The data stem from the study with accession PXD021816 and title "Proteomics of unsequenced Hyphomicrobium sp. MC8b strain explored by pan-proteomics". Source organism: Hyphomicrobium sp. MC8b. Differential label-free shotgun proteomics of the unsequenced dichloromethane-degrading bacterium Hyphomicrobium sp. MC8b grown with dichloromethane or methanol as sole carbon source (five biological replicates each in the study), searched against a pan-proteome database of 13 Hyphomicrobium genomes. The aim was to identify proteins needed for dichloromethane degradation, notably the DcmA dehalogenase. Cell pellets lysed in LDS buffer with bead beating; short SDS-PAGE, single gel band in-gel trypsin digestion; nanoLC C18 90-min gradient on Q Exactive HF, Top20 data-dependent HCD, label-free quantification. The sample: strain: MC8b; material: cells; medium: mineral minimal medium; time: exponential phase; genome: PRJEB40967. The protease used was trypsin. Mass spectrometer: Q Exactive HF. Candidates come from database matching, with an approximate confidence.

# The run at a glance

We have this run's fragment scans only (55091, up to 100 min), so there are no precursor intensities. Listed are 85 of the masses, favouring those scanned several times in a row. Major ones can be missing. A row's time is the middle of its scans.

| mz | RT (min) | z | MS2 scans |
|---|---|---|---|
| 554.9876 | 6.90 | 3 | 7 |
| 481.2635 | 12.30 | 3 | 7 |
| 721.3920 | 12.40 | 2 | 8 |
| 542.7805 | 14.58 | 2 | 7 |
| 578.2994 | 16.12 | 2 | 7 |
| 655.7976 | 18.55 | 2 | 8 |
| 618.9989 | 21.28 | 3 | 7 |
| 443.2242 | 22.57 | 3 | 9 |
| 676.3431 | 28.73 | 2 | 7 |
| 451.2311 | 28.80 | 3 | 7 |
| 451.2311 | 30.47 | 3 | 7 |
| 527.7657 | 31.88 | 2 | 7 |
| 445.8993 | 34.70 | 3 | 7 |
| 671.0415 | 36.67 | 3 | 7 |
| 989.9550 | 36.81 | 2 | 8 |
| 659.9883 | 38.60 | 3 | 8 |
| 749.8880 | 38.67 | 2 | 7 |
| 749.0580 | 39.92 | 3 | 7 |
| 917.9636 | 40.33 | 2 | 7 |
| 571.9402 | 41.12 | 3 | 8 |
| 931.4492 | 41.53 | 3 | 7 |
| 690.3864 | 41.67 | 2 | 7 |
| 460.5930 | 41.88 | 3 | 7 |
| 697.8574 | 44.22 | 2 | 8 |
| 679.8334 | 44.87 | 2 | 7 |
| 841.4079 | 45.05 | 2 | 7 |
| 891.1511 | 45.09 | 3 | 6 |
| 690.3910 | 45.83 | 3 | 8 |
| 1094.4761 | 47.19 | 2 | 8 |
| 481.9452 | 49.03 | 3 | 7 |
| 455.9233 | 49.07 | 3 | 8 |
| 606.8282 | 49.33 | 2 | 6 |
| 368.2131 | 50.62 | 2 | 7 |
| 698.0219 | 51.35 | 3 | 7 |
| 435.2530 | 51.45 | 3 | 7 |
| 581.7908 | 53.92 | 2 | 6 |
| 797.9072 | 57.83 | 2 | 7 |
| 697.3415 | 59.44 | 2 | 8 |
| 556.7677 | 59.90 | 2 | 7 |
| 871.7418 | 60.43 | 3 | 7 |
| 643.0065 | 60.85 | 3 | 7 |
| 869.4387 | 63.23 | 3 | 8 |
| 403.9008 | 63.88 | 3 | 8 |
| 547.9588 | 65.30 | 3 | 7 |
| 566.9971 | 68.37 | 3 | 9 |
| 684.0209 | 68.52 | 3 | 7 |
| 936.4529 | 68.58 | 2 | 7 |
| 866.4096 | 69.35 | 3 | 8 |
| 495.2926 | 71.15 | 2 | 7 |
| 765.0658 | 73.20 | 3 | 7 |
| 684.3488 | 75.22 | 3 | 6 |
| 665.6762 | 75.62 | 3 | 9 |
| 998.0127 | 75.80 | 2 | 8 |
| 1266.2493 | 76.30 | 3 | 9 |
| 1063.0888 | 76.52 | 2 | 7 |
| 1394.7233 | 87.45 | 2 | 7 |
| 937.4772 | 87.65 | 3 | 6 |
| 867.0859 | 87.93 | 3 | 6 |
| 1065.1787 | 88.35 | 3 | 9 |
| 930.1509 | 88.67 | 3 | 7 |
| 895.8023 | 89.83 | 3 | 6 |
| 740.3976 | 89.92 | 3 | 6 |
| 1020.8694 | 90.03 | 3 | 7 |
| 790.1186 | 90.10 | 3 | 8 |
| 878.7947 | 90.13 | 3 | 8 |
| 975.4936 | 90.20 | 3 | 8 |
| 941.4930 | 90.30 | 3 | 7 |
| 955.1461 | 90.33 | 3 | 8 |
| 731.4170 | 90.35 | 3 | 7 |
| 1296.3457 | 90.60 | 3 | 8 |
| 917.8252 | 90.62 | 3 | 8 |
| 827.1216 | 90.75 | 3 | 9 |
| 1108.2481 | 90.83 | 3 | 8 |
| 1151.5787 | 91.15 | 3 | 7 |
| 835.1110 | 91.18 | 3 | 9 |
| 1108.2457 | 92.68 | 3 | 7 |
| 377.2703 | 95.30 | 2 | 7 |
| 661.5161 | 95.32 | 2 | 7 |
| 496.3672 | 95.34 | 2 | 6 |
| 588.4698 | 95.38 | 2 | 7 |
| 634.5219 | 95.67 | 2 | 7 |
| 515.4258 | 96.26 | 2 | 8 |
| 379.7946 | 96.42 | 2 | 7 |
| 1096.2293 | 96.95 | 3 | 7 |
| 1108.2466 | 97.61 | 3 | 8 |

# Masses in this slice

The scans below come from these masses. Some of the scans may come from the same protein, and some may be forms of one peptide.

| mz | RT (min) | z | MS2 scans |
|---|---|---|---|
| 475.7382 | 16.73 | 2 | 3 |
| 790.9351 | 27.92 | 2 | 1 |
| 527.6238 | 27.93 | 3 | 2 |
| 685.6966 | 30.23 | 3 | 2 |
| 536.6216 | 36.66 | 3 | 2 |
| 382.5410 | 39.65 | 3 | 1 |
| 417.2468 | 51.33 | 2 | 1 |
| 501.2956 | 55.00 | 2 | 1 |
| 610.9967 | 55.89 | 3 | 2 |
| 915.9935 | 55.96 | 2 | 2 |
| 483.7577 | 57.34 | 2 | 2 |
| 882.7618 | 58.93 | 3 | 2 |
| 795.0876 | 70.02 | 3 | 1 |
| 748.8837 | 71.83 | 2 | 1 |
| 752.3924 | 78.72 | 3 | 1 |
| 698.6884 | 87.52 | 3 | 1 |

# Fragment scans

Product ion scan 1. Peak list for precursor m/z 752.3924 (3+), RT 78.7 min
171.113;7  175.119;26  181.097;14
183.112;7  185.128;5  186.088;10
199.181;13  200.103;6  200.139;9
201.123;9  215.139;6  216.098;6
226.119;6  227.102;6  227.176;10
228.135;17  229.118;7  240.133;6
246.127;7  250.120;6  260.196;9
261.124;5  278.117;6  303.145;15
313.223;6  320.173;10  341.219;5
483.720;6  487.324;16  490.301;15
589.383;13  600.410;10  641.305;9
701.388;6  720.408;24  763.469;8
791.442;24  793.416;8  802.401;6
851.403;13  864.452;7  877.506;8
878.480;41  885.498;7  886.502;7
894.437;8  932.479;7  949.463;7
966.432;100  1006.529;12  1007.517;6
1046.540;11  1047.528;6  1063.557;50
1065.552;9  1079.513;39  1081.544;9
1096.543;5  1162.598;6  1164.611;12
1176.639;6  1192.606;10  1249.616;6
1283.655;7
Likeliest peptide: YRPATFDDLIGQSAMVTTLR
Confidence in the match: highly likely
What each peak is: 171.113 -> IG internal; 175.119 -> y(1)+; 183.112 -> VT-H2O internal; 186.088 -> GQ internal; 199.181 -> LI-CO internal; 201.123 -> VT internal; 215.139 -> TL internal; 216.098 -> QS internal; 227.176 -> LI internal; 229.118 -> DL internal; 303.145 -> b(2)-NH3+; 320.173 -> b(2)+; 483.720 -> b(8)++; 490.301 -> y(4)+; 720.408 -> y(6)+; 791.442 -> y(7)+; 851.403 -> b(7)+; 878.480 -> y(8)+; 966.432 -> b(8)+; 1006.529 -> y(9)+; 1046.540 -> y(19)++; 1063.557 -> y(10)+; 1079.513 -> b(9)+; 1164.611 -> a(10)+; 1176.639 -> y(11)+; 1192.606 -> b(10)+; 1249.616 -> b(11)+

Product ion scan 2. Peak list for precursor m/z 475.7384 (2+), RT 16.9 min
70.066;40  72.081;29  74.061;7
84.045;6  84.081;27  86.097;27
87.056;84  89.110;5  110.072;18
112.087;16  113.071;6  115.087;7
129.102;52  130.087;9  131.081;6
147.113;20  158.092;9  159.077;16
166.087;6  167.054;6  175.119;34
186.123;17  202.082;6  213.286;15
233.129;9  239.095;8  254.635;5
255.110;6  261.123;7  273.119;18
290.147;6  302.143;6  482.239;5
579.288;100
Likeliest peptide: unknown

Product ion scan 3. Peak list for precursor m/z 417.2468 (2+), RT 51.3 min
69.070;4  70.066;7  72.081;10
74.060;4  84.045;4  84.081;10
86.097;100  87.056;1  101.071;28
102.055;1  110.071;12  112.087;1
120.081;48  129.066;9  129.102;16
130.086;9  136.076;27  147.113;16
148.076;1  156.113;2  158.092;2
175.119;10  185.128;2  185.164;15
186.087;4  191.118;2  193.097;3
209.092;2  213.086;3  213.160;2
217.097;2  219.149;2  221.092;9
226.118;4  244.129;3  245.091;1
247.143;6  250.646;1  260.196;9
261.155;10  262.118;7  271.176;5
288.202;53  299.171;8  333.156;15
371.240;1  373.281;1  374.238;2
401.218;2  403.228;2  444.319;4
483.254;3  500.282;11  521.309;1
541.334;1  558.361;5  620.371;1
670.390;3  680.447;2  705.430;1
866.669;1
Likeliest peptide: GAFNALLK
Confidence in the match: highly likely
What each peak is: 84.081 -> imm K-NH3; 86.097 -> imm L/I; 87.056 -> imm N; 101.071 -> a(2)+; 120.081 -> imm F; 129.066 -> b(2)+; 129.102 -> y(1)-H2O+; 130.086 -> y(1)-NH3+; 147.113 -> y(1)+; 158.092 -> NA-CO internal; 185.128 -> AL internal; 186.087 -> NA internal; 260.196 -> y(2)+; 262.118 -> FN internal; 299.171 -> NAL internal; 333.156 -> AFN internal; 373.281 -> y(3)+; 444.319 -> y(4)+; 541.334 -> y(5)-NH3+; 558.361 -> y(5)+; 705.430 -> y(6)+

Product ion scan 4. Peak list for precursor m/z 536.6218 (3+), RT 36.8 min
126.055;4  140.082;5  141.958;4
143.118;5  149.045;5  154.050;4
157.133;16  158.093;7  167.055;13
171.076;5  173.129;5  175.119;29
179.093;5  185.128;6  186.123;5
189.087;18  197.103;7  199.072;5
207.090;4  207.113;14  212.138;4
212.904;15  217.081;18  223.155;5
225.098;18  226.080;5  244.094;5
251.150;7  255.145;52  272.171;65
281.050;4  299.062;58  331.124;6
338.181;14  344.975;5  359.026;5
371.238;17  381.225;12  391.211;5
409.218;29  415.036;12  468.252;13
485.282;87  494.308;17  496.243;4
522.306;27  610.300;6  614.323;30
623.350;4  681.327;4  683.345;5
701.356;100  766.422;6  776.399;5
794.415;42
Likeliest peptide: ALSHITGGGLSENVPR
Confidence in the match: almost certain
What each peak is: 157.133 -> a(2)+; 158.093 -> y(1)-NH3+; 175.119 -> y(1)+; 185.128 -> b(2)+; 186.123 -> y(3)++; 189.087 -> SE-CO internal; 197.103 -> SH-CO internal; 199.072 -> SE-H2O internal; 207.090 -> SH-H2O internal; 217.081 -> SE internal; 223.155 -> HI-CO internal; 225.098 -> SH internal; 226.080 -> EN-H2O internal; 244.094 -> EN internal; 251.150 -> HI internal; 255.145 -> y(2)-NH3+; 272.171 -> y(2)+; 331.124 -> SEN internal; 338.181 -> LSH internal; 371.238 -> y(3)+; 381.225 -> a(4)+; 391.211 -> b(4)-H2O+; 409.218 -> b(4)+; 468.252 -> y(4)-NH3+; 485.282 -> y(4)+; 494.308 -> a(5)+; 522.306 -> b(5)+; 610.300 -> b(13)-H2O++; 614.323 -> y(5)+; 623.350 -> b(6)+; 683.345 -> y(6)-H2O+; 701.356 -> y(6)+; 766.422 -> a(9)+; 776.399 -> b(9)-H2O+; 794.415 -> b(9)+

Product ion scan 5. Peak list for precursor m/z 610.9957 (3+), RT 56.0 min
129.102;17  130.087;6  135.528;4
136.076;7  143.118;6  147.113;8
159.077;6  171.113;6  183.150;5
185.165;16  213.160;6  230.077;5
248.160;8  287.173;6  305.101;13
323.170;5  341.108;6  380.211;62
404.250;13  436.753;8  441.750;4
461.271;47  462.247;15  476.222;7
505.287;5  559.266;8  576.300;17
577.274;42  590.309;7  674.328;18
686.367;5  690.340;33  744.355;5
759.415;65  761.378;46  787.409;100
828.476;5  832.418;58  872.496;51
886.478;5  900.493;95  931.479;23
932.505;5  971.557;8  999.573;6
Likeliest peptide: TGFRDPILVAANDGVGTK
Confidence in the match: almost certain
What each peak is: 129.102 -> y(1)-H2O+; 130.087 -> y(1)-NH3+; 143.118 -> VA-CO internal; 147.113 -> y(1)+; 159.077 -> b(2)+; 171.113 -> VA internal; 185.165 -> LV-CO internal; 213.160 -> LV internal; 230.077 -> ND internal; 248.160 -> y(2)+; 287.173 -> y(3)-H2O+; 404.250 -> y(4)+; 441.750 -> b(8)-H2O++; 461.271 -> y(5)+; 462.247 -> b(4)+; 476.222 -> GFRD internal; 559.266 -> b(5)-H2O+; 576.300 -> y(6)+; 577.274 -> b(5)+; 674.328 -> b(6)+; 690.340 -> y(7)+; 744.355 -> y(8)-NH3+; 759.415 -> a(7)+; 761.378 -> y(8)+; 787.409 -> b(7)+; 832.418 -> y(9)+; 872.496 -> a(8)+; 900.493 -> b(8)+; 931.479 -> y(10)+; 999.573 -> b(9)+

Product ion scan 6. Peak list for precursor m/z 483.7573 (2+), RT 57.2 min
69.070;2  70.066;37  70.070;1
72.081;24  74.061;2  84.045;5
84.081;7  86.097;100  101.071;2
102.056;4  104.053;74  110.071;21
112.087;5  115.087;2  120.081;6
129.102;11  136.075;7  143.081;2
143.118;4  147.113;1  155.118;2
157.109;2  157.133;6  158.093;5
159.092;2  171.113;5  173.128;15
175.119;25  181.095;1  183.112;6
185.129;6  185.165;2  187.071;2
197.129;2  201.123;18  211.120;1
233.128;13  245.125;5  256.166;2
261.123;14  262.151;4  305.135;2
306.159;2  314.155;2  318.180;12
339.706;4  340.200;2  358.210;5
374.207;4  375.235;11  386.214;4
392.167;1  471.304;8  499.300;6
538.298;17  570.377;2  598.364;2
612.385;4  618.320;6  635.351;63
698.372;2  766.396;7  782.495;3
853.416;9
Likeliest peptide: LSMPYLSR
Confidence in the match: almost certain
What each peak is: 70.066 -> imm P; 86.097 -> imm L/I; 104.053 -> imm M; 112.087 -> imm R-NH3; 136.075 -> imm Y; 157.109 -> y(1)-H2O+; 158.093 -> y(1)-NH3+; 173.128 -> a(2)+; 175.119 -> y(1)+; 183.112 -> b(2)-H2O+; 201.123 -> b(2)+; 233.128 -> PY-CO internal; 245.125 -> y(2)-NH3+; 261.123 -> PY internal; 262.151 -> y(2)+; 314.155 -> b(3)-H2O+; 318.180 -> y(5)++; 358.210 -> y(3)-NH3+; 374.207 -> PYL internal; 375.235 -> y(3)+; 538.298 -> y(4)+; 618.320 -> y(5)-NH3+; 635.351 -> y(5)+; 766.396 -> y(6)+; 853.416 -> y(7)+

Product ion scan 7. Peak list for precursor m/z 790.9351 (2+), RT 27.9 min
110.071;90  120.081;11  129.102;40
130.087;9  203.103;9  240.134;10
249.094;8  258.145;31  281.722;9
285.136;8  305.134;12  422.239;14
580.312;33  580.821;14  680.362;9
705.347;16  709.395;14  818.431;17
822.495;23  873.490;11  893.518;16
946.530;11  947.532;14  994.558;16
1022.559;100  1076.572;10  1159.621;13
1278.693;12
Likeliest peptide: RVEQPVLAEHFQK
Confidence in the match: highly likely
What each peak is: 110.071 -> imm H; 120.081 -> imm F; 129.102 -> y(1)-H2O+; 130.087 -> y(1)-NH3+; 258.145 -> y(2)-NH3+; 285.136 -> HF internal; 422.239 -> y(3)+; 580.312 -> b(10)++; 709.395 -> b(6)+; 893.518 -> b(8)+; 1022.559 -> b(9)+; 1159.621 -> b(10)+

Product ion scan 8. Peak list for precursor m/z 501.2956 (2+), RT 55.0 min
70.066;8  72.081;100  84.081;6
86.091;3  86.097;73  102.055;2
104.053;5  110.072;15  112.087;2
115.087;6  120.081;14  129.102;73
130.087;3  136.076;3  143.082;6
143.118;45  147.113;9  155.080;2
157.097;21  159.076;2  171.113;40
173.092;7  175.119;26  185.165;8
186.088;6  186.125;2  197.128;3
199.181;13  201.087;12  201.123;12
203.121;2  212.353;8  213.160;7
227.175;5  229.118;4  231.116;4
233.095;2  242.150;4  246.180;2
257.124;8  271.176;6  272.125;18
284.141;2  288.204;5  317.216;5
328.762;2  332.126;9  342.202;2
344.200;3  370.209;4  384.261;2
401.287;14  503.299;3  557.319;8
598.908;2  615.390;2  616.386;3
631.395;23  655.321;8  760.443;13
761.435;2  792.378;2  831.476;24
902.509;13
Likeliest peptide: VAAEMVLIR
Confidence in the match: almost certain
What each peak is: 72.081 -> imm V; 86.097 -> imm L/I; 102.055 -> imm E; 104.053 -> imm M; 112.087 -> imm R-NH3; 115.087 -> AA-CO internal; 143.082 -> AA internal; 143.118 -> a(2)+; 171.113 -> b(2)+; 173.092 -> AE-CO internal; 175.119 -> y(1)+; 185.165 -> VL-CO internal; 199.181 -> LI-CO internal; 201.087 -> AE internal; 203.121 -> MV-CO internal; 213.160 -> VL internal; 227.175 -> LI internal; 231.116 -> MV internal; 242.150 -> b(3)+; 271.176 -> y(2)-NH3+; 272.125 -> AAE internal; 288.204 -> y(2)+; 332.126 -> AEM internal; 344.200 -> MVL internal; 384.261 -> y(3)-NH3+; 401.287 -> y(3)+; 631.395 -> y(5)+; 760.443 -> y(6)+; 831.476 -> y(7)+; 902.509 -> y(8)+

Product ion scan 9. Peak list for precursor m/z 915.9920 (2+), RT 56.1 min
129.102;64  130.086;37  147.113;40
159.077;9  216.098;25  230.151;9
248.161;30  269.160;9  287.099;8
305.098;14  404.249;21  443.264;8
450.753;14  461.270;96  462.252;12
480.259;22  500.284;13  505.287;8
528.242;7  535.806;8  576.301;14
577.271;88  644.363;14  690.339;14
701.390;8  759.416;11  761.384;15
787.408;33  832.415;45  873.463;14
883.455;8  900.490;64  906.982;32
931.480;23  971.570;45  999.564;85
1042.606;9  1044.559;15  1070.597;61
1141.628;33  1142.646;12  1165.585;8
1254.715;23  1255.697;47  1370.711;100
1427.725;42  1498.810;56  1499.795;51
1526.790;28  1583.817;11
Same neutral mass as scan 5, at another charge and at about the same time. The peaks in common include that scan's y(2)+, y(4)+, y(5)+, y(6)+, y(7)+, y(8)+, y(9)+ and y(10)+.
Likeliest peptide: TGFRDPILVAANDGVGTK
Confidence in the match: almost certain
What each peak is: 129.102 -> y(1)-H2O+; 130.086 -> y(1)-NH3+; 147.113 -> y(1)+; 159.077 -> b(2)+; 230.151 -> y(2)-H2O+; 248.161 -> y(2)+; 287.099 -> NDG internal; 404.249 -> y(4)+; 443.264 -> y(5)-H2O+; 461.270 -> y(5)+; 462.252 -> b(4)+; 500.284 -> b(9)++; 535.806 -> b(10)++; 576.301 -> y(6)+; 577.271 -> b(5)+; 690.339 -> y(7)+; 759.416 -> a(7)+; 761.384 -> y(8)+; 787.408 -> b(7)+; 832.415 -> y(9)+; 883.455 -> b(8)-NH3+; 900.490 -> b(8)+; 906.982 -> precursor-H2O++; 931.480 -> y(10)+; 971.570 -> a(9)+; 999.564 -> b(9)+; 1042.606 -> a(10)+; 1044.559 -> y(11)+; 1070.597 -> b(10)+; 1141.628 -> b(11)+; 1254.715 -> y(13)+; 1255.697 -> b(12)+; 1370.711 -> b(13)+; 1427.725 -> b(14)+; 1526.790 -> b(15)+; 1583.817 -> b(16)+

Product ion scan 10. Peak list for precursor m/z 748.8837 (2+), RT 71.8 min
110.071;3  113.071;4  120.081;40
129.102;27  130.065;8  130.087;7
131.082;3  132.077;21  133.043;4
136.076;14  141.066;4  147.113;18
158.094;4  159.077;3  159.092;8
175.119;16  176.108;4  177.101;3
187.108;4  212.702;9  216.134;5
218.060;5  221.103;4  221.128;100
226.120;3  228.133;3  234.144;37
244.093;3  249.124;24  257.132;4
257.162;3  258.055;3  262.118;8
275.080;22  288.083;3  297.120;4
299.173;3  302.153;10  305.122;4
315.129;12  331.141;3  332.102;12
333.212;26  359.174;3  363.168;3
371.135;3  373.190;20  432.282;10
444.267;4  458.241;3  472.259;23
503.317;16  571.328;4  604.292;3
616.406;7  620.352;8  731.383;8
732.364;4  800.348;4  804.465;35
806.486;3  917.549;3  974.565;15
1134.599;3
Likeliest peptide: TFNC(+57.02)GIGMIAVVSK
Confidence in the match: almost certain
What each peak is: 120.081 -> imm F; 129.102 -> y(1)-H2O+; 130.087 -> y(1)-NH3+; 133.043 -> imm C(cam); 147.113 -> y(1)+; 187.108 -> VS internal; 216.134 -> y(2)-H2O+; 218.060 -> C(+57.02)G internal; 221.128 -> a(2)+; 228.133 -> GIG internal; 234.144 -> y(2)+; 249.124 -> b(2)+; 262.118 -> FN internal; 275.080 -> NC(+57.02) internal; 302.153 -> IGM internal; 331.141 -> C(+57.02)GI internal; 332.102 -> NC(+57.02)G internal; 333.212 -> y(3)+; 359.174 -> GIGM internal; 363.168 -> b(3)+; 373.190 -> GMIA internal; 432.282 -> y(4)+; 503.317 -> y(5)+; 616.406 -> y(6)+; 804.465 -> y(8)+; 917.549 -> y(9)+; 974.565 -> y(10)+; 1134.599 -> y(11)+

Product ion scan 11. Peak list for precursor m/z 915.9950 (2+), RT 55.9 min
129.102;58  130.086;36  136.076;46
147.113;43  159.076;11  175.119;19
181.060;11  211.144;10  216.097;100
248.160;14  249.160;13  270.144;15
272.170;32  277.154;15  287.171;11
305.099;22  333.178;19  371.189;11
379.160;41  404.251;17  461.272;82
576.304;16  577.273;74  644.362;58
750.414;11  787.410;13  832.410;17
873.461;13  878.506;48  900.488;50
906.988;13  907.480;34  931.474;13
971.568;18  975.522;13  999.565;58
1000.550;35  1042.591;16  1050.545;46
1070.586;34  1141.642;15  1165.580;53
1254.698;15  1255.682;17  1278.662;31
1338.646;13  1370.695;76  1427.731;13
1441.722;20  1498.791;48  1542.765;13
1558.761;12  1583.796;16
The same precursor as scan 9 and at about the same time. Recurring here: scan 9's y(1)+, y(2)+, y(4)+, y(5)+, y(6)+, y(9)+, y(10)+ and y(13)+.
Likeliest peptide: TGFRDPILVAANDGVGTK
Confidence in the match: highly likely
What each peak is: 129.102 -> y(1)-H2O+; 130.086 -> y(1)-NH3+; 147.113 -> y(1)+; 159.076 -> b(2)+; 211.144 -> PI internal; 248.160 -> y(2)+; 287.171 -> y(3)-H2O+; 404.251 -> y(4)+; 461.272 -> y(5)+; 576.304 -> y(6)+; 577.273 -> b(5)+; 787.410 -> b(7)+; 832.410 -> y(9)+; 900.488 -> b(8)+; 906.988 -> precursor-H2O++; 907.480 -> precursor-NH3++; 931.474 -> y(10)+; 971.568 -> a(9)+; 999.565 -> b(9)+; 1070.586 -> b(10)+; 1141.642 -> b(11)+; 1254.698 -> y(13)+; 1255.682 -> b(12)+; 1370.695 -> b(13)+; 1427.731 -> b(14)+; 1583.796 -> b(16)+
Another precursor seems to contribute: SSITYIDGDKGELLYR (2+), giving 175.119 -> y(1)+; 750.414 -> y(6)+; 878.506 -> y(7)+; 1165.580 -> y(10)+; 1278.662 -> y(11)+; 1441.722 -> y(12)+

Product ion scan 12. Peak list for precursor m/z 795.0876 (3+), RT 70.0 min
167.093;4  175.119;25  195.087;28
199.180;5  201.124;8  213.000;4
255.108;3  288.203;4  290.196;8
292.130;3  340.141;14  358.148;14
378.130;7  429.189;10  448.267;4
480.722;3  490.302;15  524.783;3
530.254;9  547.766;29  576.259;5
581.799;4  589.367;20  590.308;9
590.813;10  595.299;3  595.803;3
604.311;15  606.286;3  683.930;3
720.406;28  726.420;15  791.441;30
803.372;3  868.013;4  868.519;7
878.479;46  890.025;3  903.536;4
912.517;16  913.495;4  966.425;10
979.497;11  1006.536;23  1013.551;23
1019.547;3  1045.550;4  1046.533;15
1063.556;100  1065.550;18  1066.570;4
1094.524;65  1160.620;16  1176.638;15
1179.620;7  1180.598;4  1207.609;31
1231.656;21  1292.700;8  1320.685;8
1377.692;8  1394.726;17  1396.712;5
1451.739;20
Against scan 1, the neutral mass is about 128.09 Da heavier. Recurring here: scan 1's y(4)+, y(6)+, y(7)+, y(8)+, y(9)+, y(10)+, y(11)+ and y(19)++. Moved by the same mass, divided by the ion's charge: scan 1's b(2)+ to 448.267 (b(3)+ here), b(7)+ to 979.497 (b(8)+ here), b(8)+ to 1094.524 (b(9)+ here), b(8)++ to 547.766 (b(9)++ here), b(9)+ to 1207.609 (b(10)+ here).
Likeliest peptide: KYRPATFDDLIGQSAMVTTLR
Confidence in the match: almost certain
What each peak is: 175.119 -> y(1)+; 201.124 -> VT internal; 288.203 -> y(2)+; 378.130 -> FDD internal; 448.267 -> b(3)+; 490.302 -> y(4)+; 547.766 -> b(9)++; 589.367 -> y(5)+; 595.299 -> b(10)-H2O++; 595.803 -> b(10)-NH3++; 604.311 -> b(10)++; 720.406 -> y(6)+; 791.441 -> y(7)+; 878.479 -> y(8)+; 979.497 -> b(8)+; 1006.536 -> y(9)+; 1045.550 -> y(10)-H2O+; 1046.533 -> y(19)++; 1063.556 -> y(10)+; 1094.524 -> b(9)+; 1176.638 -> y(11)+; 1179.620 -> a(10)+; 1207.609 -> b(10)+; 1292.700 -> a(11)+; 1320.685 -> b(11)+; 1377.692 -> b(12)+

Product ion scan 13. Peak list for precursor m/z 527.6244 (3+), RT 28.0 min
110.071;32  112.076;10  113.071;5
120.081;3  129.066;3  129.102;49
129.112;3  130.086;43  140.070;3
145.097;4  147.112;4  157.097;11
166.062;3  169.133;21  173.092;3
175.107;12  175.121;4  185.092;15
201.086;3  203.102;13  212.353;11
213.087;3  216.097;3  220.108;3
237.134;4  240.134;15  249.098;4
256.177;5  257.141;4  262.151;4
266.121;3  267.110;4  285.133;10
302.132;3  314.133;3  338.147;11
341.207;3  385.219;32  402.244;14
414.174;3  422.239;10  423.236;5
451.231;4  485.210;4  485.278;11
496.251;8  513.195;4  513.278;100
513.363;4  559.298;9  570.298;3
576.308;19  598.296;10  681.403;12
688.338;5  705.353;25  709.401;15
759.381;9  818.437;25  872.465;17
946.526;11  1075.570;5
Likeliest peptide: RVEQPVLAEHFQK
Confidence in the match: almost certain
What each peak is: 110.071 -> imm H; 120.081 -> b(2)-NH3++; 129.102 -> y(1)-H2O+; 129.112 -> a(1)+; 130.086 -> y(1)-NH3+; 147.112 -> y(1)+; 173.092 -> AE-CO internal; 201.086 -> AE internal; 249.098 -> EH-H2O internal; 256.177 -> b(2)+; 257.141 -> b(4)++; 267.110 -> EH internal; 285.133 -> HF internal; 338.147 -> AEH internal; 385.219 -> b(3)+; 414.174 -> EHF internal; 422.239 -> y(3)+; 451.231 -> LAEH internal; 485.210 -> AEHF internal; 496.251 -> b(4)-NH3+; 513.278 -> b(4)+; 559.298 -> y(4)+; 681.403 -> a(6)+; 688.338 -> y(5)+; 709.401 -> b(6)+; 759.381 -> y(6)+; 872.465 -> y(7)+

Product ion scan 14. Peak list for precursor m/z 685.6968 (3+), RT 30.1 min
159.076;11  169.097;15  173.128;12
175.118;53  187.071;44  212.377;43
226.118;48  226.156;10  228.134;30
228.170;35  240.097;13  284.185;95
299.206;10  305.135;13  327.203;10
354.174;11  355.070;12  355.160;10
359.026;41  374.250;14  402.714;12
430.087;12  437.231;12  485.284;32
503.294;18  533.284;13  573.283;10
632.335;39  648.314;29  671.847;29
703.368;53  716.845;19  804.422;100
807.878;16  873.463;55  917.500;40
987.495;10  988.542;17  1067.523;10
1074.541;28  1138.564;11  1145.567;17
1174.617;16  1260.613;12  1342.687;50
Likeliest peptide: unidentified

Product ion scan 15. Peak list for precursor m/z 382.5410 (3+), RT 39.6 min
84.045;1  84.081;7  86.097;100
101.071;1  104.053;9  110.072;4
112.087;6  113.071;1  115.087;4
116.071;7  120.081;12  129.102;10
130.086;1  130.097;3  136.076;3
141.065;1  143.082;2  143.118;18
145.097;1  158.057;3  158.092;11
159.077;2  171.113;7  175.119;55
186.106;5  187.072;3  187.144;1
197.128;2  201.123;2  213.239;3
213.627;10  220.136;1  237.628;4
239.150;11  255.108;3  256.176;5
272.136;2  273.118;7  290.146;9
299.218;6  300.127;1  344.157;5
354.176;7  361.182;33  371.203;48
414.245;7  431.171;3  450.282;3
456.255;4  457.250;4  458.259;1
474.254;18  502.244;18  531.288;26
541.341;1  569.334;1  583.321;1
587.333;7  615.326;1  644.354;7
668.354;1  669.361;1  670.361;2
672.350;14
Likeliest peptide: VRDMLGLADR
Confidence in the match: almost certain
What each peak is: 86.097 -> imm L/I; 104.053 -> imm M; 112.087 -> imm R-NH3; 120.081 -> b(2)-NH3++; 143.118 -> LG-CO internal; 158.092 -> y(1)-NH3+; 159.077 -> AD-CO internal; 171.113 -> LG internal; 175.119 -> y(1)+; 186.106 -> b(3)++; 187.072 -> AD internal; 239.150 -> b(2)-NH3+; 256.176 -> b(2)+; 272.136 -> y(2)-H2O+; 273.118 -> y(2)-NH3+; 290.146 -> y(2)+; 344.157 -> y(3)-NH3+; 354.176 -> b(3)-NH3+; 361.182 -> y(3)+; 371.203 -> b(3)+; 456.255 -> y(4)-H2O+; 502.244 -> b(4)+; 531.288 -> y(5)+; 587.333 -> a(5)+; 615.326 -> b(5)+; 644.354 -> a(6)+; 672.350 -> b(6)+

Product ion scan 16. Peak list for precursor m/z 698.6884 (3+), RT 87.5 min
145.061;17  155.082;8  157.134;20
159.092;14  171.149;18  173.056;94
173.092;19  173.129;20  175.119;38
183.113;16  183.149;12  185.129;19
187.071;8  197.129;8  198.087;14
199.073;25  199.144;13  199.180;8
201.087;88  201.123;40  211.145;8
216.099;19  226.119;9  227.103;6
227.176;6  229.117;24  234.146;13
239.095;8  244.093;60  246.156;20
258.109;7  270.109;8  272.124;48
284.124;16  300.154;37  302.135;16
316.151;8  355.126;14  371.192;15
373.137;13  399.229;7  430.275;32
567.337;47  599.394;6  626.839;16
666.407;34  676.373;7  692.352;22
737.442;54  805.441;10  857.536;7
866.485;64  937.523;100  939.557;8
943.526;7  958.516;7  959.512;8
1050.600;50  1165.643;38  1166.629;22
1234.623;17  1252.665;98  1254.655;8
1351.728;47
Likeliest peptide: DGAEAAEVVSDLAEAVHAIAR
Confidence in the match: almost certain
What each peak is: 145.061 -> a(2)+; 157.134 -> LA-CO internal; 171.149 -> VV-CO internal; 173.056 -> b(2)+; 173.092 -> AE-CO internal; 175.119 -> y(1)+; 185.129 -> LA internal; 199.144 -> VV internal; 201.087 -> AE internal; 201.123 -> EV-CO internal; 216.099 -> a(3)+; 229.117 -> EV internal; 244.093 -> b(3)+; 246.156 -> y(2)+; 258.109 -> GAE internal; 272.124 -> AEA internal; 284.124 -> VSD-H2O internal; 300.154 -> AEV internal; 302.135 -> VSD internal; 316.151 -> SDL internal; 355.126 -> b(4)-H2O+; 371.192 -> AAEV internal; 373.137 -> b(4)+; 430.275 -> y(4)+; 567.337 -> y(5)+; 626.839 -> y(12)++; 666.407 -> y(6)+; 676.373 -> y(13)++; 737.442 -> y(7)+; 866.485 -> y(8)+; 937.523 -> y(9)+; 1050.600 -> y(10)+; 1165.643 -> y(11)+; 1252.665 -> y(12)+; 1351.728 -> y(13)+

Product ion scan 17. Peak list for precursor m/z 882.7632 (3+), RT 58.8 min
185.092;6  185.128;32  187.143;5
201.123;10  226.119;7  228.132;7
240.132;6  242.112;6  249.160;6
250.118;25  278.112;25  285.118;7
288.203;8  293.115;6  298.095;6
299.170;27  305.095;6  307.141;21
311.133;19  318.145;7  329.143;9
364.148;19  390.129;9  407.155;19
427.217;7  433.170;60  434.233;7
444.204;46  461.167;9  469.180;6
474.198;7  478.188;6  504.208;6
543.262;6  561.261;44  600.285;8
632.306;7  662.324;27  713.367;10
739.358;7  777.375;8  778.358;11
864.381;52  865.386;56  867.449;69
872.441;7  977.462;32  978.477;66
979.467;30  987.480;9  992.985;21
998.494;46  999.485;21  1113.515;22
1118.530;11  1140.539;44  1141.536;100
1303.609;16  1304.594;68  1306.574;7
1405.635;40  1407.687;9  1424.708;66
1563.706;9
Likeliest peptide: ALNYEAP(+15.99)GFDKPTIDMPGLGVHC(+57.02)K
Confidence in the match: almost certain
What each peak is: 185.128 -> b(2)+; 228.132 -> GLG internal; 242.112 -> AP(+15.99)G internal; 299.170 -> b(3)+; 307.141 -> y(2)+; 318.145 -> P(+15.99)GF internal; 364.148 -> YEA internal; 407.155 -> NYE internal; 427.217 -> PTID internal; 433.170 -> P(+15.99)GFD internal; 434.233 -> y(8)++; 444.204 -> y(3)+; 543.262 -> y(4)+; 600.285 -> y(5)+; 662.324 -> b(6)+; 713.367 -> y(6)+; 867.449 -> y(8)+; 979.467 -> b(9)+; 992.985 -> y(18)++; 998.494 -> y(9)+; 1113.515 -> y(10)+; 1407.687 -> y(13)-NH3+; 1424.708 -> y(13)+

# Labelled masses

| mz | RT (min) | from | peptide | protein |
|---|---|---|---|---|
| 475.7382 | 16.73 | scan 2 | unassigned | - |
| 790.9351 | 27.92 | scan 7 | RVEQPVLAEHFQK | dnaX |
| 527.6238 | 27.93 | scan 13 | RVEQPVLAEHFQK | dnaX |
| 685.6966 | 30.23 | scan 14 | unassigned | - |
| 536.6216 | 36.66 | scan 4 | ALSHITGGGLSENVPR | purM |
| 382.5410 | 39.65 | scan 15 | VRDMLGLADR | dnaX |
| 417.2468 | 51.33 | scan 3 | GAFNALLK | dnaX |
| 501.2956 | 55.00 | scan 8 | VAAEMVLIR | dnaX |
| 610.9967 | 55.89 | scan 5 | TGFRDPILVAANDGVGTK | purM |
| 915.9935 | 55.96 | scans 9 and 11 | TGFRDPILVAANDGVGTK | purM |
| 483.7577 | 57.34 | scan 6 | LSMPYLSR | dnaX |
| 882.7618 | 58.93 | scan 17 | ALNYEAP(+15.99)GFDKPTIDMPGLGVHC(+57.02)K | a variant or close relative of dnaX |
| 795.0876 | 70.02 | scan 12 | KYRPATFDDLIGQSAMVTTLR | dnaX |
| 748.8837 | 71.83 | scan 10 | TFNC(+57.02)GIGMIAVVSK | purM |
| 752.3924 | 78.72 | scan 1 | YRPATFDDLIGQSAMVTTLR | dnaX |
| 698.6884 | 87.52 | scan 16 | DGAEAAEVVSDLAEAVHAIAR | dnaX |

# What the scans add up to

- Scans 1, 3, 6, 7, 8, 12, 13, 15, 16 and 17: 9 peptides of DNA polymerase III subunit gamma/tau (dnaX, A0A1I7MVL8, Hyphomicrobium facile) or of its close relatives.
- Scans 4, 5, 9, 10 and 11: 3 peptides of Phosphoribosylformylglycinamidine cyclo-ligase (purM, A0A1I7NQ72, Hyphomicrobium facile). These scans cover residues 59-76, 259-274 and 312-325 of its 376 residues.